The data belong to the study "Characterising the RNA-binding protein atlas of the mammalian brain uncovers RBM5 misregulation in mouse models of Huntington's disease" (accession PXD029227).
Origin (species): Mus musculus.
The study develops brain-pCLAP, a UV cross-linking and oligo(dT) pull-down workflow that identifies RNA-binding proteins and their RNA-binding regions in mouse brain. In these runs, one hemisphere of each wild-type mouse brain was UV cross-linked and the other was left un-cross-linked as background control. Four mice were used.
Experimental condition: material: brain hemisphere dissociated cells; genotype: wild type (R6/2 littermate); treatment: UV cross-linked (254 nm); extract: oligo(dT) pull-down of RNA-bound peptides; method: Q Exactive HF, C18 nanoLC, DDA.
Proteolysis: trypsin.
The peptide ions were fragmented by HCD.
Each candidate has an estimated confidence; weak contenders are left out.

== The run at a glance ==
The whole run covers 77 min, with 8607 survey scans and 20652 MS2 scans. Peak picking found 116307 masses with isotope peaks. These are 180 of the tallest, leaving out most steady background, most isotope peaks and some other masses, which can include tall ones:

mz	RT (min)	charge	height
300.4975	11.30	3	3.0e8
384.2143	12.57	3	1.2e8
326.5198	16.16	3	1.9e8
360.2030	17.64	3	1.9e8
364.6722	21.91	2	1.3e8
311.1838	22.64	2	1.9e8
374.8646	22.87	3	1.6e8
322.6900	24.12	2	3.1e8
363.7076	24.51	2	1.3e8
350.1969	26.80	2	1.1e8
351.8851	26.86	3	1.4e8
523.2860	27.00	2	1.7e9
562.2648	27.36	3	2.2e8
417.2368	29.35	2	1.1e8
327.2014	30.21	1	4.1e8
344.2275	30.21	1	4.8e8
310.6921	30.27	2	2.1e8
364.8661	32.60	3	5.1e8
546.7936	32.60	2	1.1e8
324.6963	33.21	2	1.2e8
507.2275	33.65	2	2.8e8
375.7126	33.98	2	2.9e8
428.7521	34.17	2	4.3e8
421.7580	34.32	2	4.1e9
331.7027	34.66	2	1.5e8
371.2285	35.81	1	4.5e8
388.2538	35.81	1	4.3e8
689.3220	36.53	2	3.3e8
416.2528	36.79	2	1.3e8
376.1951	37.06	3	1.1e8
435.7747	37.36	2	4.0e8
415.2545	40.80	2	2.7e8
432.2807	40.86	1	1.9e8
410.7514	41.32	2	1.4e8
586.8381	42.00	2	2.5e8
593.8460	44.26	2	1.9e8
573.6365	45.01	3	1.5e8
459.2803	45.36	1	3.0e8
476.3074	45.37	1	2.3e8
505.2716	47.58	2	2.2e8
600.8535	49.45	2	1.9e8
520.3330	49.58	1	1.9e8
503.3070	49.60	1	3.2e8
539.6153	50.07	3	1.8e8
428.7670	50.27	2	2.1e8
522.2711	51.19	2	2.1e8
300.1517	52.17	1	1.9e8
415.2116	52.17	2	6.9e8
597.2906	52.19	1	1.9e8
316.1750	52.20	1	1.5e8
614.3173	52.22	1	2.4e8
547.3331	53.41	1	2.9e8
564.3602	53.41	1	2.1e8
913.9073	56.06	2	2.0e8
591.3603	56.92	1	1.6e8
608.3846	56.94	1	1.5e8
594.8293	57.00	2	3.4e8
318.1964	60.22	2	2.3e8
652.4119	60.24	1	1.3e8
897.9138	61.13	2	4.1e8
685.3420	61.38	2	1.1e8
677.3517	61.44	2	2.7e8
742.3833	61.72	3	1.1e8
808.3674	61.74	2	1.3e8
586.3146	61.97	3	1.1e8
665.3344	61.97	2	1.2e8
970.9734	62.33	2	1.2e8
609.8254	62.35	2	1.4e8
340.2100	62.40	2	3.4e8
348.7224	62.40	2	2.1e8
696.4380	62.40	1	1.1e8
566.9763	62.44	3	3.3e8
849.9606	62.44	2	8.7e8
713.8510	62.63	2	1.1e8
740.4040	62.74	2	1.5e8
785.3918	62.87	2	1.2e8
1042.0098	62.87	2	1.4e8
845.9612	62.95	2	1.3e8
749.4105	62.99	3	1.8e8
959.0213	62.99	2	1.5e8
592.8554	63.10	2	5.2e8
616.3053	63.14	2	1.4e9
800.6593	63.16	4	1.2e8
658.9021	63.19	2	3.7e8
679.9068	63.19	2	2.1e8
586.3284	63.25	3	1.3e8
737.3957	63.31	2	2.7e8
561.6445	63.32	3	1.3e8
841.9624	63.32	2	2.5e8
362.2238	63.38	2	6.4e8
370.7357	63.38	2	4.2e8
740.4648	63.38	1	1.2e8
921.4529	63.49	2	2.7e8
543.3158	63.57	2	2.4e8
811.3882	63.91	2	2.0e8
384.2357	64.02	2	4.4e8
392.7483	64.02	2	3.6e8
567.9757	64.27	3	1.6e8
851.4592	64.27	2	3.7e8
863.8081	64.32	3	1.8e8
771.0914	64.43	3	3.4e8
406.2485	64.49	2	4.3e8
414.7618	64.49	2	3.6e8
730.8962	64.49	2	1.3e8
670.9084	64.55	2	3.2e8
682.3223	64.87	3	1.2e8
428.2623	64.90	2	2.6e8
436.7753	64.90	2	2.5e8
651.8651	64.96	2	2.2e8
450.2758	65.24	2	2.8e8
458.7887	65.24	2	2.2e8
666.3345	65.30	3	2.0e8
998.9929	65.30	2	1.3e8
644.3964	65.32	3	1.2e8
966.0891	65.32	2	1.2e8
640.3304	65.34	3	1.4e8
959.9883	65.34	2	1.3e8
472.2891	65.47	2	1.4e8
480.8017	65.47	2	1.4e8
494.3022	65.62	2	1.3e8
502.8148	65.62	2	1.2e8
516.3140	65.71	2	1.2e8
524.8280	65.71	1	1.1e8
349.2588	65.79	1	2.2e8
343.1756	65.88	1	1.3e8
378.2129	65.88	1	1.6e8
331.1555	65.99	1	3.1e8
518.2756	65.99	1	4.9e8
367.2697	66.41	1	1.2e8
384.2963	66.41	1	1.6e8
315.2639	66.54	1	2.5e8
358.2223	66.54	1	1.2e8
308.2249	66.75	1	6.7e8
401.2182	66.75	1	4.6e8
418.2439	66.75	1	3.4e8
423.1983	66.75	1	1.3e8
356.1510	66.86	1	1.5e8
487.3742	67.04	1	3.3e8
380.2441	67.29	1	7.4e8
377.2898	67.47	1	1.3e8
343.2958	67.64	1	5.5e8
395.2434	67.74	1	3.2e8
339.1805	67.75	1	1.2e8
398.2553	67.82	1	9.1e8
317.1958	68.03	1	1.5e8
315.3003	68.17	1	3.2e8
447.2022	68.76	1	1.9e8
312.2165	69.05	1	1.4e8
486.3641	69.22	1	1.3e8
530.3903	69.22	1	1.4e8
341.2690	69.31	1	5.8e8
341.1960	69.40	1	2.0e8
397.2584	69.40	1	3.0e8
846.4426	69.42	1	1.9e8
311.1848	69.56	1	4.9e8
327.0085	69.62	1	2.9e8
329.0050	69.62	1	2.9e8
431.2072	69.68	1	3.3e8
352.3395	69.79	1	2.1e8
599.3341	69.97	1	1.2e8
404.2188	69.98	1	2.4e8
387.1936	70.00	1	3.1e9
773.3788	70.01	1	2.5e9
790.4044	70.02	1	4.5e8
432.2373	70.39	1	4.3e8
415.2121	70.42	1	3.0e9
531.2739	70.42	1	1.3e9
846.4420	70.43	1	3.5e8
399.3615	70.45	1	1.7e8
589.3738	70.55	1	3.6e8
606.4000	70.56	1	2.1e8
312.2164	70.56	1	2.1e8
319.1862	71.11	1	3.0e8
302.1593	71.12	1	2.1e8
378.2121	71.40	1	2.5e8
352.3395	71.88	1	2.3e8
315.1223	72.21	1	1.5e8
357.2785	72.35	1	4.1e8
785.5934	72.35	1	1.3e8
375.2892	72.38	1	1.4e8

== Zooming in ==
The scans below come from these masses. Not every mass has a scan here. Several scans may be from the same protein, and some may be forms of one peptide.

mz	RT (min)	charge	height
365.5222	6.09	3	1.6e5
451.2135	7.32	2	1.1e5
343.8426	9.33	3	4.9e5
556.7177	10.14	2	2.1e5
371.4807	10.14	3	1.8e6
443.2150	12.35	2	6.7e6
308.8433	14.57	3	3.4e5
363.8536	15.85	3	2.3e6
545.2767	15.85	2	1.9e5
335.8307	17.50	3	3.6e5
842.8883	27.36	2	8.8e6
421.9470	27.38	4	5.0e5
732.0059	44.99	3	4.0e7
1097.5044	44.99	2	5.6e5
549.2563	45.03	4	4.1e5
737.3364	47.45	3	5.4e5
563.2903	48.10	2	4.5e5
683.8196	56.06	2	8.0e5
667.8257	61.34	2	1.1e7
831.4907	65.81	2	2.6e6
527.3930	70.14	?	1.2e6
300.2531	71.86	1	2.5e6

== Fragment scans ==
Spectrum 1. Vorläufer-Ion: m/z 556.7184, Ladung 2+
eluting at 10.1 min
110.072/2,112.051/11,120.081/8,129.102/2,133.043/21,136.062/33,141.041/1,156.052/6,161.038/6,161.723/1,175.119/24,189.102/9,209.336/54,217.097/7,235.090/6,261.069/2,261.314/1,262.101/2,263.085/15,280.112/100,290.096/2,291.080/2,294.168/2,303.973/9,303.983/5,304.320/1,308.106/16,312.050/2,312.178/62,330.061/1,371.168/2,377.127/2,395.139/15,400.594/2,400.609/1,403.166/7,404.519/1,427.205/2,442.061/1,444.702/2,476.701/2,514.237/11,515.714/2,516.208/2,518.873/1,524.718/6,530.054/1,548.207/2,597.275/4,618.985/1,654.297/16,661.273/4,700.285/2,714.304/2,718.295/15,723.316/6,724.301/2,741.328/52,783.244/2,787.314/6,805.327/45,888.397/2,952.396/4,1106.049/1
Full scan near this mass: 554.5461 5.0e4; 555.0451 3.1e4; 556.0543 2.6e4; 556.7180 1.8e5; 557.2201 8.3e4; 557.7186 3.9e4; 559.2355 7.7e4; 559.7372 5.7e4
Putative peptide: C(cam)FSGM(ox)SDHR
Certainty: 99%
Fragment matches: [(280.112, "a2"), (312.178, "y2"), (741.328, "y7-64"), (805.327, "y7"), (175.119, "y1"), (133.043, "a1"), (654.297, "y6-64"), (308.106, "b2"), (395.139, "b3"), (718.295, "y6"), (514.237, "y4"), (120.081, "F immonium"), (403.166, "y7^2"), (787.314, "y7-18"), (524.718, "p-64^2"), (661.273, "y5"), (597.275, "y5-64"), (952.396, "y8"), (548.207, "p-17^2"), (888.397, "y8-64"), (444.702, "y8-64^2"), (371.168, "y7-64^2"), (377.127, "b3-18"), (476.701, "y8^2"), (700.285, "y6-18"), (783.244, "b7-18"), (110.072, "H immonium"), (290.096, "b2-18"), (427.205, "y3"), (294.168, "y2-18")]

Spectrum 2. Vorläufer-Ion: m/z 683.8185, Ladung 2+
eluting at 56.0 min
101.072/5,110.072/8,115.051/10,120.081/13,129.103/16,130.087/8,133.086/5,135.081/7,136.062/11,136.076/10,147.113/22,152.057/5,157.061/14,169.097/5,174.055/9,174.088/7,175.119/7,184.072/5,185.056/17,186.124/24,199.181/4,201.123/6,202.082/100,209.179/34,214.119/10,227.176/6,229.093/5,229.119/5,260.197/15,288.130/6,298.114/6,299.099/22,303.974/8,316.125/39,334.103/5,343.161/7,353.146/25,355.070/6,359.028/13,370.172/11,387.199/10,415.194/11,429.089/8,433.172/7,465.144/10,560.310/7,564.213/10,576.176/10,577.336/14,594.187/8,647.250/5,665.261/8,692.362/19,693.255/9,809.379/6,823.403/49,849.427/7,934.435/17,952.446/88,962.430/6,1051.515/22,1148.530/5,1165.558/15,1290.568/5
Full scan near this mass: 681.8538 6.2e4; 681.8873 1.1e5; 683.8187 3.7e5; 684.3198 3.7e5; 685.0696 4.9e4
Putative peptide: SNNVEMDW(diox)VLK
Certainty: 90%
Fragment matches: [(202.082, "b2"), (952.446, "y7"), (823.403, "y6"), (316.125, "b3"), (186.124, "internal-NV-28"), (147.113, "y1"), (1051.515, "y8"), (299.099, "b3-17"), (692.362, "y5"), (185.056, "b2-17"), (934.435, "y7-18"), (129.103, "y1-18"), (260.197, "y2"), (1165.558, "y9"), (577.336, "y4"), (415.194, "b4"), (387.199, "a4"), (564.213, "internal-MDW(diox)V"), (465.144, "internal-MDW(diox)"), (214.119, "internal-NV"), (130.087, "y1-17"), (594.187, "internal-EMDW(diox)"), (174.088, "a2"), (343.161, "internal-NVE"), (560.310, "y4-17"), (433.172, "internal-DW(diox)V"), (201.123, "internal-VE-28"), (288.130, "a3"), (298.114, "b3-18"), (184.072, "b2-18"), (334.103, "internal-DW(diox)"), (1148.530, "y9-17"), (229.093, "internal-NN"), (229.119, "internal-VE")]

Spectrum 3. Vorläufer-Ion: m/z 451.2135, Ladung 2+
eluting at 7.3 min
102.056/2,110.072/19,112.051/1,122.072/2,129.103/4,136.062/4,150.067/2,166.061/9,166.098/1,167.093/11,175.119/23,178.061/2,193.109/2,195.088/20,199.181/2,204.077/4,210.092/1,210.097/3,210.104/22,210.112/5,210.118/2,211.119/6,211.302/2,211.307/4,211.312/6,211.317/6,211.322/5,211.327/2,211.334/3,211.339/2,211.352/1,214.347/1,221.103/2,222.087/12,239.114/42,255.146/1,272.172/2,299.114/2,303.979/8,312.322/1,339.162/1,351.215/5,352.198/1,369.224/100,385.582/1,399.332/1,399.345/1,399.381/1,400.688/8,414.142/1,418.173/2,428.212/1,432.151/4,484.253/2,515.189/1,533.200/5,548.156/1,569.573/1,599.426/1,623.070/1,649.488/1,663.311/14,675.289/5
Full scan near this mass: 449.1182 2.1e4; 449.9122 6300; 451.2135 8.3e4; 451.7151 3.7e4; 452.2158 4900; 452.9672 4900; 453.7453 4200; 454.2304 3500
Putative peptide: unassigned

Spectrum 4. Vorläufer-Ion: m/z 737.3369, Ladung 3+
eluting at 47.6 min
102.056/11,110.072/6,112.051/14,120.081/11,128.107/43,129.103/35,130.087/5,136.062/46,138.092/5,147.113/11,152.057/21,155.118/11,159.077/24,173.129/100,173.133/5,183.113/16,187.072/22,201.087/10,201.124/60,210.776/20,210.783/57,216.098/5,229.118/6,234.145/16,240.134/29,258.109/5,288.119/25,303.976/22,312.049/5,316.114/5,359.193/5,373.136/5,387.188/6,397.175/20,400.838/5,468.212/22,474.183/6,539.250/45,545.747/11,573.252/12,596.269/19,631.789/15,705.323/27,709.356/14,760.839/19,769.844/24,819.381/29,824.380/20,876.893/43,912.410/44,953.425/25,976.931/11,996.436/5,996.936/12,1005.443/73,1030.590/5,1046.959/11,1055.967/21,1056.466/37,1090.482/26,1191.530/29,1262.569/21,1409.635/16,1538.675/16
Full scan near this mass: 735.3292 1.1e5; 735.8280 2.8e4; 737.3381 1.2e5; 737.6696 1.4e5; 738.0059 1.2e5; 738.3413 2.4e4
Putative peptide: VTGEADVEFATHEDAVAAM(diox)SK
Certainty: 90%
Fragment matches: [(173.129, "a2"), (1005.443, "y19^2"), (201.124, "b2"), (539.250, "y5"), (912.410, "y17^2"), (876.893, "y16^2"), (1056.466, "y20^2 iso1"), (129.103, "y1-18"), (1191.530, "y11"), (819.381, "y15^2"), (240.134, "b3-18"), (705.323, "y13^2"), (1090.482, "y10"), (288.119, "internal-TGE"), (953.425, "y9"), (159.077, "internal-TG"), (769.844, "y14^2"), (187.072, "internal-GE"), (468.212, "y4"), (1055.967, "y20^2"), (1262.569, "y12"), (824.380, "y8"), (397.175, "y3"), (596.269, "y11^2"), (760.839, "y14-18^2"), (1409.635, "y13"), (1538.675, "y14"), (234.145, "y2"), (183.113, "b2-18"), (631.789, "y12^2"), (709.356, "y7"), (996.936, "y19-17^2"), (573.252, "b6"), (147.113, "y1"), (545.747, "y10^2"), (120.081, "F immonium"), (976.931, "y18^2"), (102.056, "E immonium"), (1046.959, "y20-18^2"), (201.087, "internal-EA"), (110.072, "H immonium"), (387.188, "b4"), (229.118, "internal-VE"), (359.193, "a4"), (258.109, "internal-GEA"), (373.136, "internal-GEAD"), (996.436, "y19-18^2"), (316.114, "internal-EAD"), (130.087, "y1-17")]

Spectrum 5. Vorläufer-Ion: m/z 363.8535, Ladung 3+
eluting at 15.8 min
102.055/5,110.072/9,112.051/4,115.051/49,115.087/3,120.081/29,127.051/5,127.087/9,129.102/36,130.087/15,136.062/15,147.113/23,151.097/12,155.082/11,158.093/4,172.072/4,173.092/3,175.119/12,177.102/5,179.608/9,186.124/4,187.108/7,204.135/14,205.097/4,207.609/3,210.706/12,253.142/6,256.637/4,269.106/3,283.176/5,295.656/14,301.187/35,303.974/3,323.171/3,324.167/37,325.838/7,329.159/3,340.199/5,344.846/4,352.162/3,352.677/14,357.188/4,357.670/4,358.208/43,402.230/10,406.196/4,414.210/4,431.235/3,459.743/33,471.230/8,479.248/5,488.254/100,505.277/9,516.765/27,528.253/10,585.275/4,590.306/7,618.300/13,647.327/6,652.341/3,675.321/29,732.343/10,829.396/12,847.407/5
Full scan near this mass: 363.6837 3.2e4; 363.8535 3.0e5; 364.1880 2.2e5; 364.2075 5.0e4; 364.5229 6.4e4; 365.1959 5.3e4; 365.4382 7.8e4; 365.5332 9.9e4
Putative peptide: GAERGGGSGVSR
Certainty: 98%
Fragment matches: [(516.765, "y11^2"), (175.119, "y1"), (528.253, "b6"), (505.277, "y5"), (471.230, "b5"), (253.142, "y5^2"), (102.055, "E immonium"), (344.846, "y11^3"), (357.188, "internal-AER"), (585.275, "b7"), (158.093, "y1-17"), (414.210, "b4"), (172.072, "internal-GGG"), (207.609, "b4^2")]

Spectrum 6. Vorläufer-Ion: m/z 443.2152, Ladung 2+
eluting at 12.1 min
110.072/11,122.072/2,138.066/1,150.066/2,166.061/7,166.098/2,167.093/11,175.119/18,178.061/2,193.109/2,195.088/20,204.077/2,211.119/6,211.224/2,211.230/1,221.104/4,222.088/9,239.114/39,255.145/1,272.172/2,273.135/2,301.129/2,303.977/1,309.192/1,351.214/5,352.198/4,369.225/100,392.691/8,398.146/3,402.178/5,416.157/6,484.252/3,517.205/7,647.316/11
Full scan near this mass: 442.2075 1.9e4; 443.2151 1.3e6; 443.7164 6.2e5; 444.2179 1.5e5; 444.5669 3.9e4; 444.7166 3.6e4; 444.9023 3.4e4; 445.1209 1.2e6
Putative peptide: THYDPPR
Certainty: 99%
Fragment matches: [(369.225, "y3"), (239.114, "b2"), (175.119, "y1"), (647.316, "y5"), (110.072, "H immonium"), (392.691, "y6^2"), (517.205, "b4"), (416.157, "internal-HYD"), (211.119, "a2"), (351.214, "y3-18"), (402.178, "b3"), (221.104, "b2-18"), (352.198, "y3-17"), (484.252, "y4"), (301.129, "internal-HY"), (273.135, "internal-HY-28"), (272.172, "y2"), (255.145, "y2-17")]

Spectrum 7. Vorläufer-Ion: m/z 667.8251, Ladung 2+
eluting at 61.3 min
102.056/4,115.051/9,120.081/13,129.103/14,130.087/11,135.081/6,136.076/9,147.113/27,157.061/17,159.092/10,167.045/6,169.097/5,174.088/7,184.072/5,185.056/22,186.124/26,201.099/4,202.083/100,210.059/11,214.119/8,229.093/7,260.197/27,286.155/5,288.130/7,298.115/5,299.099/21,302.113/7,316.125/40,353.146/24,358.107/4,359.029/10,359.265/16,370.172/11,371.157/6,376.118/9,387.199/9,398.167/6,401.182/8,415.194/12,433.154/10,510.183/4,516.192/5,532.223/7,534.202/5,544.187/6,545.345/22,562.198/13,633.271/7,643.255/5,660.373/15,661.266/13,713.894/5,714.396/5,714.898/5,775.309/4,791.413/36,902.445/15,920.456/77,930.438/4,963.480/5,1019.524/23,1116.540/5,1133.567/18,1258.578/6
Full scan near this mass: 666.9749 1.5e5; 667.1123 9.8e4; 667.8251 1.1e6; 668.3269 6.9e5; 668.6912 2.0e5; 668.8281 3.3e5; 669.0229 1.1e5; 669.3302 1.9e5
Relative to scan 2, this peptide measures about 31.99 Da lighter. Recurring here: scan 2's b2, b3, b4, y1 and y2. Moved by the same mass: scan 2's y4 to 545.345, y5 to 660.373, y6 to 791.413, y7 to 920.456, y8 to 1019.524.
Putative peptide: SNNVEMDWVLK
Certainty: 99%
Fragment matches: [(202.083, "b2"), (920.456, "y7"), (316.125, "b3"), (791.413, "y6"), (260.197, "y2"), (147.113, "y1"), (186.124, "internal-NV-28"), (1019.524, "y8"), (545.345, "y4"), (185.056, "b2-17"), (299.099, "b3-17"), (1133.567, "y9"), (359.265, "y3"), (902.445, "y7-18"), (660.373, "y5"), (129.103, "y1-18"), (562.198, "internal-EMDW"), (415.194, "b4"), (130.087, "y1-17"), (433.154, "internal-MDW"), (159.092, "W immonium"), (387.199, "a4"), (376.118, "internal-EMD"), (214.119, "internal-NV"), (401.182, "internal-DWV"), (174.088, "a2"), (302.113, "internal-DW"), (229.093, "internal-NN"), (288.130, "a3"), (532.223, "internal-MDWV"), (398.167, "b4-17"), (1116.540, "y9-17"), (184.072, "b2-18"), (286.155, "internal-WV"), (298.115, "b3-18"), (102.056, "E immonium"), (358.107, "internal-EMD-18"), (201.099, "internal-NN-28")]

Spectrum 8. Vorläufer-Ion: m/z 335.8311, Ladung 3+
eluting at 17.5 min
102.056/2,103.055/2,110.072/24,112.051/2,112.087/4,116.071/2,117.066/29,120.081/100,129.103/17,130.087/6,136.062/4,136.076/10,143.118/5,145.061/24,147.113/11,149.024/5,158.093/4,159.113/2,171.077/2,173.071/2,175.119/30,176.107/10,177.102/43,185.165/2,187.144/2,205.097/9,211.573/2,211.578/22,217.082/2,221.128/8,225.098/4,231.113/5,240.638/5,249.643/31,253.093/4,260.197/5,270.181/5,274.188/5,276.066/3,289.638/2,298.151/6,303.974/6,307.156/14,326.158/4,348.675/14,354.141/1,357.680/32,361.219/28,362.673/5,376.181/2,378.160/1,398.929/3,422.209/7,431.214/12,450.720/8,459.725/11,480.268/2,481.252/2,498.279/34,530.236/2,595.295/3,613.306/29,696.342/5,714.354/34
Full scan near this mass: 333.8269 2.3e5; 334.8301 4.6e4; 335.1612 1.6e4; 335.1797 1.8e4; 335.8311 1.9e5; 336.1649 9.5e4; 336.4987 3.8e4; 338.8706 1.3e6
Putative peptide: SGFTDHSVR
Certainty: 99%
Fragment matches: [(120.081, "F immonium"), (177.102, "internal-GF-28"), (498.279, "y4"), (714.354, "y6"), (357.680, "y6^2"), (249.643, "y4^2"), (175.119, "y1"), (613.306, "y5"), (117.066, "a2"), (361.219, "y3"), (110.072, "H immonium"), (145.061, "b2"), (348.675, "y6-18^2"), (307.156, "y5^2"), (431.214, "y7^2"), (459.725, "y8^2"), (205.097, "internal-GF"), (450.720, "y8-18^2"), (422.209, "y7-18^2"), (298.151, "y5-18^2"), (696.342, "y6-18"), (274.188, "y2"), (240.638, "y4-18^2"), (225.098, "internal-HS"), (158.093, "y1-17"), (253.093, "internal-DH"), (112.087, "R-17 immonium"), (595.295, "y5-18"), (217.082, "internal-TD"), (481.252, "y4-17"), (480.268, "y4-18"), (354.141, "internal-TDH")]

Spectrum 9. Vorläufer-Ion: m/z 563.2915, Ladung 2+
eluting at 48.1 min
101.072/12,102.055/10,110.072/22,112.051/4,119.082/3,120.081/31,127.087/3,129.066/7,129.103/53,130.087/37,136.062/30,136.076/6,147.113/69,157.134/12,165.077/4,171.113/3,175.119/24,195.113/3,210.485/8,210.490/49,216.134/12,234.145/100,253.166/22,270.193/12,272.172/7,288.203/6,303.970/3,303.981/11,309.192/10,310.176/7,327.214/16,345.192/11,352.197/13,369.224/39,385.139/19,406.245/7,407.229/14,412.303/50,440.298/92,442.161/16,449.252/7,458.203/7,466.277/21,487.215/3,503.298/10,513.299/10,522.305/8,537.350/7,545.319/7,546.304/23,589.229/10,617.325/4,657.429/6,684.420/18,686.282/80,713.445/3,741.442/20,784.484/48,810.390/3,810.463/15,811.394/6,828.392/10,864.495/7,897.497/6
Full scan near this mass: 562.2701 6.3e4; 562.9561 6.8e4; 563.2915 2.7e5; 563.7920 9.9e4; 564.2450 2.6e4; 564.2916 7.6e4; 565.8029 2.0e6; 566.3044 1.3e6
Putative peptide: LRGLPFGC(triox)SK
Certainty: 90%
Fragment matches: [(234.145, "y2"), (440.298, "b4"), (686.282, "y6"), (147.113, "y1"), (129.103, "y1-18"), (412.303, "a4"), (130.087, "y1-17"), (120.081, "F immonium"), (253.166, "b2-17"), (741.442, "b7"), (385.139, "y3"), (684.420, "b6"), (442.161, "y4"), (327.214, "b3"), (270.193, "b2"), (216.134, "y2-18"), (589.229, "y5"), (537.350, "b5"), (171.113, "internal-GL"), (713.445, "a7")]

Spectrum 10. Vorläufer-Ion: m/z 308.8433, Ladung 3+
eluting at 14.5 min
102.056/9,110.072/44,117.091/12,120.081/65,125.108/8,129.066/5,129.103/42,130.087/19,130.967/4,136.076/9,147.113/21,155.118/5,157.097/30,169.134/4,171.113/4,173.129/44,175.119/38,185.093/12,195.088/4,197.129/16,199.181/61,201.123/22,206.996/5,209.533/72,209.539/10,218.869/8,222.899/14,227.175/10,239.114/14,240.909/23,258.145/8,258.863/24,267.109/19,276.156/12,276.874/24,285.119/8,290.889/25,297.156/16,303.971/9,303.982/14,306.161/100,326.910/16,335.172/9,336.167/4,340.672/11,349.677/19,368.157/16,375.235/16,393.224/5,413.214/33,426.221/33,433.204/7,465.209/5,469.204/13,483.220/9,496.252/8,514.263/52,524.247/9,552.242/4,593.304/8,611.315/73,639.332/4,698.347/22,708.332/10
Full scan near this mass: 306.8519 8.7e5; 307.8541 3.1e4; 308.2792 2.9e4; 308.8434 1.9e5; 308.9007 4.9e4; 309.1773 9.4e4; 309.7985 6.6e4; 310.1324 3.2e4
Putative peptide: LLSPTHEK
Certainty: 99%
Fragment matches: [(306.161, "y5^2"), (611.315, "y5"), (199.181, "a2"), (514.263, "y4"), (173.129, "internal-LS-28"), (110.072, "H immonium"), (129.103, "y1-18"), (413.214, "y3"), (157.097, "internal-SP-28"), (201.123, "internal-LS"), (698.347, "y6"), (147.113, "y1"), (349.677, "y6^2"), (267.109, "internal-HE"), (130.087, "y1-17"), (368.157, "internal-THE"), (297.156, "y5-18^2"), (239.114, "internal-TH"), (185.093, "internal-SP"), (276.156, "y2"), (340.672, "y6-18^2"), (227.175, "b2"), (102.056, "E immonium"), (593.304, "y5-18"), (258.145, "y2-18"), (496.252, "y4-18"), (465.209, "internal-PTHE"), (336.167, "internal-PTH")]

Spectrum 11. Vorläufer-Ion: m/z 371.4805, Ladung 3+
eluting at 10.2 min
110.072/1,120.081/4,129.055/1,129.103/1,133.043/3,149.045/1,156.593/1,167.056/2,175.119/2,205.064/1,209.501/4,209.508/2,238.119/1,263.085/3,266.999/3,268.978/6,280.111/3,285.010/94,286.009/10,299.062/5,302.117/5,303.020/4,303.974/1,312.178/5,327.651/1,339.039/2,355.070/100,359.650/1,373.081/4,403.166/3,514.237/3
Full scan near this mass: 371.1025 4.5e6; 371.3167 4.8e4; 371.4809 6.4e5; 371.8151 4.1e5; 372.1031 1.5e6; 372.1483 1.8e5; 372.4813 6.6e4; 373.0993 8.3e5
Same neutral mass as scan 1, in a different charge state and at about the same time. The peaks in common include scan 1's y1, y2, y4 and y7^2.
Putative peptide: C(cam)FSGM(ox)SDHR
Certainty: 80%
Fragment matches: [(312.178, "y2"), (120.081, "F immonium"), (280.111, "a2"), (133.043, "a1"), (514.237, "y4"), (403.166, "y7^2"), (175.119, "y1"), (156.593, "y2^2"), (327.651, "y6-64^2"), (359.650, "y6^2"), (110.072, "H immonium")]

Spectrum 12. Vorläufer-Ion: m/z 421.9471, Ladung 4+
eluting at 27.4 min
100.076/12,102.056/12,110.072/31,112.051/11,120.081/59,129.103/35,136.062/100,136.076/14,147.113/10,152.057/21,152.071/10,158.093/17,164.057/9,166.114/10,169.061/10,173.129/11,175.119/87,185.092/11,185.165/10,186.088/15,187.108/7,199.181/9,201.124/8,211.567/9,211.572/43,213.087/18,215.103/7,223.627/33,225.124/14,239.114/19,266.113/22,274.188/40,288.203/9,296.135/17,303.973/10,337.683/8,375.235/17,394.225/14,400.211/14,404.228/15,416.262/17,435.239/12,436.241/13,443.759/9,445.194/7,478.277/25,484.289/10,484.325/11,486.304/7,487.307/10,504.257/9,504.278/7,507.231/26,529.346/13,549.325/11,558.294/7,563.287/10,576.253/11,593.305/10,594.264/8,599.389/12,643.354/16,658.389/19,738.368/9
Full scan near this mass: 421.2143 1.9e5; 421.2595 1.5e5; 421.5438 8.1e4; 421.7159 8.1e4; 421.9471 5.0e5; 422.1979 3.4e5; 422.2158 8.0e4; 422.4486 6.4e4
Putative peptide: HTGPNSPDTANDGFVR
Certainty: 99%
Fragment matches: [(175.119, "y1"), (120.081, "F immonium"), (274.188, "y2"), (110.072, "H immonium"), (507.231, "b5"), (478.277, "y4"), (239.114, "b2"), (158.093, "y1-17"), (296.135, "b3"), (404.228, "y3-17"), (576.253, "b6-18"), (593.305, "y5"), (594.264, "b6"), (445.194, "b9-18^2")]

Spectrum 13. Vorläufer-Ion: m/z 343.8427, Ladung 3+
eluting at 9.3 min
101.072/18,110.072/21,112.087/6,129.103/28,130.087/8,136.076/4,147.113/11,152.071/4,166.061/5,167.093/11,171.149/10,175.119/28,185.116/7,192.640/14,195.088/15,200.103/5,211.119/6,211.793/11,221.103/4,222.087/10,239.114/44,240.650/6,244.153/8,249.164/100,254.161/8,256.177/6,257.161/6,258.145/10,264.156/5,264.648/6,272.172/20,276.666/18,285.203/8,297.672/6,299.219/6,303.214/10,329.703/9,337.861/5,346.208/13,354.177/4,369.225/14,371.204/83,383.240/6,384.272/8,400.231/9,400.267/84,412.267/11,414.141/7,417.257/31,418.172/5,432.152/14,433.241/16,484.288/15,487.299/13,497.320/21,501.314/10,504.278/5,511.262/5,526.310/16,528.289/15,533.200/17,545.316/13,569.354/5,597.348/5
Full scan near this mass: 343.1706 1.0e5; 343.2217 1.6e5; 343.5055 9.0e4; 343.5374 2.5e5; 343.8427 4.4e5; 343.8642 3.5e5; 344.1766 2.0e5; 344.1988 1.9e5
Putative peptide: no reliable match

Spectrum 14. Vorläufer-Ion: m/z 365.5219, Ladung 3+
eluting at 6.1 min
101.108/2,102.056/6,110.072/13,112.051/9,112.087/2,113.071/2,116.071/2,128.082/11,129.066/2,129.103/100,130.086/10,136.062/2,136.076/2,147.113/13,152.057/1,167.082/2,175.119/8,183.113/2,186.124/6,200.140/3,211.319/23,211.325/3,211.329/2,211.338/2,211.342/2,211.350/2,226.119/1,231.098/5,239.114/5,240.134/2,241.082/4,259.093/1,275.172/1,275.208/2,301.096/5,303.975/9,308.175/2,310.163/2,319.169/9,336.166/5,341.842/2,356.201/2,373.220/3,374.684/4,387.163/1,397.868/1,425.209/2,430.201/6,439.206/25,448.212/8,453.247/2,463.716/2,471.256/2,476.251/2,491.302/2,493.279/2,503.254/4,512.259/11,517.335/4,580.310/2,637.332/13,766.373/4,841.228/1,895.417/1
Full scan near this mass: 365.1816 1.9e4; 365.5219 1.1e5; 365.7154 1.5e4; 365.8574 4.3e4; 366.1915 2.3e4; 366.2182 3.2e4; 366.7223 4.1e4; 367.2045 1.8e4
Putative peptide: AKEEGSW(diox)KK
Certainty: 90%
Fragment matches: [(129.103, "y1-18"), (439.206, "y7-18^2"), (637.332, "y5"), (147.113, "y1"), (512.259, "y8^2"), (130.086, "y1-17"), (319.169, "y5^2"), (448.212, "y7^2"), (102.056, "E immonium"), (503.254, "y8-18^2"), (766.373, "y6"), (374.684, "y6-18^2"), (200.140, "b2"), (275.208, "y2"), (101.108, "K immonium"), (183.113, "b2-17"), (341.842, "y8^3"), (476.251, "y3-17"), (310.163, "y5-18^2"), (580.310, "y4"), (493.279, "y3"), (895.417, "y7")]

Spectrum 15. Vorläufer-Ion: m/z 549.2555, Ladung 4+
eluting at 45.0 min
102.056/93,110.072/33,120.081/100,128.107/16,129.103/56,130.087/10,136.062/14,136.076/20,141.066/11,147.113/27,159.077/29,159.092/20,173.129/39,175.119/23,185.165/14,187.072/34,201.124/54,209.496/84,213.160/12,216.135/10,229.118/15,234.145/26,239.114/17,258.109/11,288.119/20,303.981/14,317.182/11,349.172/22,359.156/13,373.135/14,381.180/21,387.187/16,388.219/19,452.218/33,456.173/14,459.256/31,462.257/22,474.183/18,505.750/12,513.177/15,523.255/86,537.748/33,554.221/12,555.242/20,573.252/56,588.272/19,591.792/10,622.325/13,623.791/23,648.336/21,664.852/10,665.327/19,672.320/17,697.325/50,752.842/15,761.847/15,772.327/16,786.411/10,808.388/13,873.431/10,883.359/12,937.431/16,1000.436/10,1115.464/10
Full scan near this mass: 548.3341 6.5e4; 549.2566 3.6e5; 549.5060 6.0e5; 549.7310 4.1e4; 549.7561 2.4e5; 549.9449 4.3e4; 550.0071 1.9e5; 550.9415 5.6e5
Relative to scan 4, this peptide measures about 16.00 Da lighter. The peaks in common include scan 4's b2, b4, b6, y1 and y2. Moved by the same mass: scan 4's y3 to 381.180, y4 to 452.218, y5 to 523.255, y8 to 808.388, y9 to 937.431.
Putative peptide: VTGEADVEFATHEDAVAAM(ox)SK
Certainty: 99%
Fragment matches: [(120.081, "F immonium"), (102.056, "E immonium"), (523.255, "y5"), (129.103, "y1-18"), (573.252, "b6"), (201.124, "b2"), (697.325, "y13^2"), (173.129, "a2"), (187.072, "internal-GE"), (452.218, "y4"), (537.748, "y10^2"), (110.072, "H immonium"), (459.256, "y5-64"), (159.077, "internal-TG"), (147.113, "y1"), (234.145, "y2"), (623.791, "y12^2"), (381.180, "y3"), (288.119, "internal-TGE"), (555.242, "b6-18"), (588.272, "y11^2"), (665.327, "y13-64^2"), (388.219, "y4-64"), (239.114, "internal-TH"), (672.320, "b7"), (937.431, "y9"), (387.187, "b4"), (761.847, "y14^2"), (752.842, "y14-18^2"), (229.118, "internal-VE"), (373.135, "internal-GEAD"), (359.156, "internal-TGEA"), (622.325, "y6"), (808.388, "y8"), (505.750, "y10-64^2"), (258.109, "internal-GEA"), (141.066, "internal-TG-18"), (317.182, "y3-64"), (130.087, "y1-17"), (216.135, "y2-18"), (591.792, "y12-64^2"), (873.431, "y9-64")]

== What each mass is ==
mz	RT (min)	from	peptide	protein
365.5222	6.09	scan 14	AKEEGSW(diox)KK	Atp1b1
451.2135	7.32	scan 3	unassigned	-
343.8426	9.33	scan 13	unassigned	-
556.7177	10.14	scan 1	C(cam)FSGM(ox)SDHR	Hnrnph1 (or a close relative)
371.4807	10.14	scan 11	C(cam)FSGM(ox)SDHR (uncertain)	Hnrnph1 (or a close relative), if the peptide is right
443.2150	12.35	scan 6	THYDPPR	Hnrnph1 (or a close relative)
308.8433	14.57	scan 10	LLSPTHEK	Usp10
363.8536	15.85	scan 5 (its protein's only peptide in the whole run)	GAERGGGSGVSR	Hox-2.7 (rests on one peptide)
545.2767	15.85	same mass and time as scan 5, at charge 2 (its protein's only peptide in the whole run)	GAERGGGSGVSR	Hox-2.7 (rests on one peptide)
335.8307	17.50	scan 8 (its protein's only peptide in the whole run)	SGFTDHSVR	Xrn1 (rests on one peptide)
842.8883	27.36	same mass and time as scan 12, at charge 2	HTGPNSPDTANDGFVR	Hnrnph1 (or a close relative)
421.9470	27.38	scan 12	HTGPNSPDTANDGFVR	Hnrnph1 (or a close relative)
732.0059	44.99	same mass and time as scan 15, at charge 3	VTGEADVEFATHEDAVAAM(ox)SK	Hnrnph1
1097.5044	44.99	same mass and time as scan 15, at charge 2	VTGEADVEFATHEDAVAAM(ox)SK	Hnrnph1
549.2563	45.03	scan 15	VTGEADVEFATHEDAVAAM(ox)SK	Hnrnph1
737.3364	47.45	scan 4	VTGEADVEFATHEDAVAAM(diox)SK	Hnrnph1
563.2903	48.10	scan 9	LRGLPFGC(triox)SK	Hnrnph1 (or a close relative)
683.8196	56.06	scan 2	SNNVEMDW(diox)VLK	Hnrnph1
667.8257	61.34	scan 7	SNNVEMDWVLK	Hnrnph1
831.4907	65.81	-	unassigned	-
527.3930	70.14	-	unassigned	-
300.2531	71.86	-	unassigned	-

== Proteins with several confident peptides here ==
- Scans 1, 2, 4, 6, 7, 9, 12 and 15: 6 peptides of Heterogeneous nuclear ribonucleoprotein H (Hnrnph1, O35737). These scans cover residues 88-124, 193-199, 267-275 and 327-347 of its 449 residues. 4 of the peptides could also come from a close relative. Scan 11 may belong here too.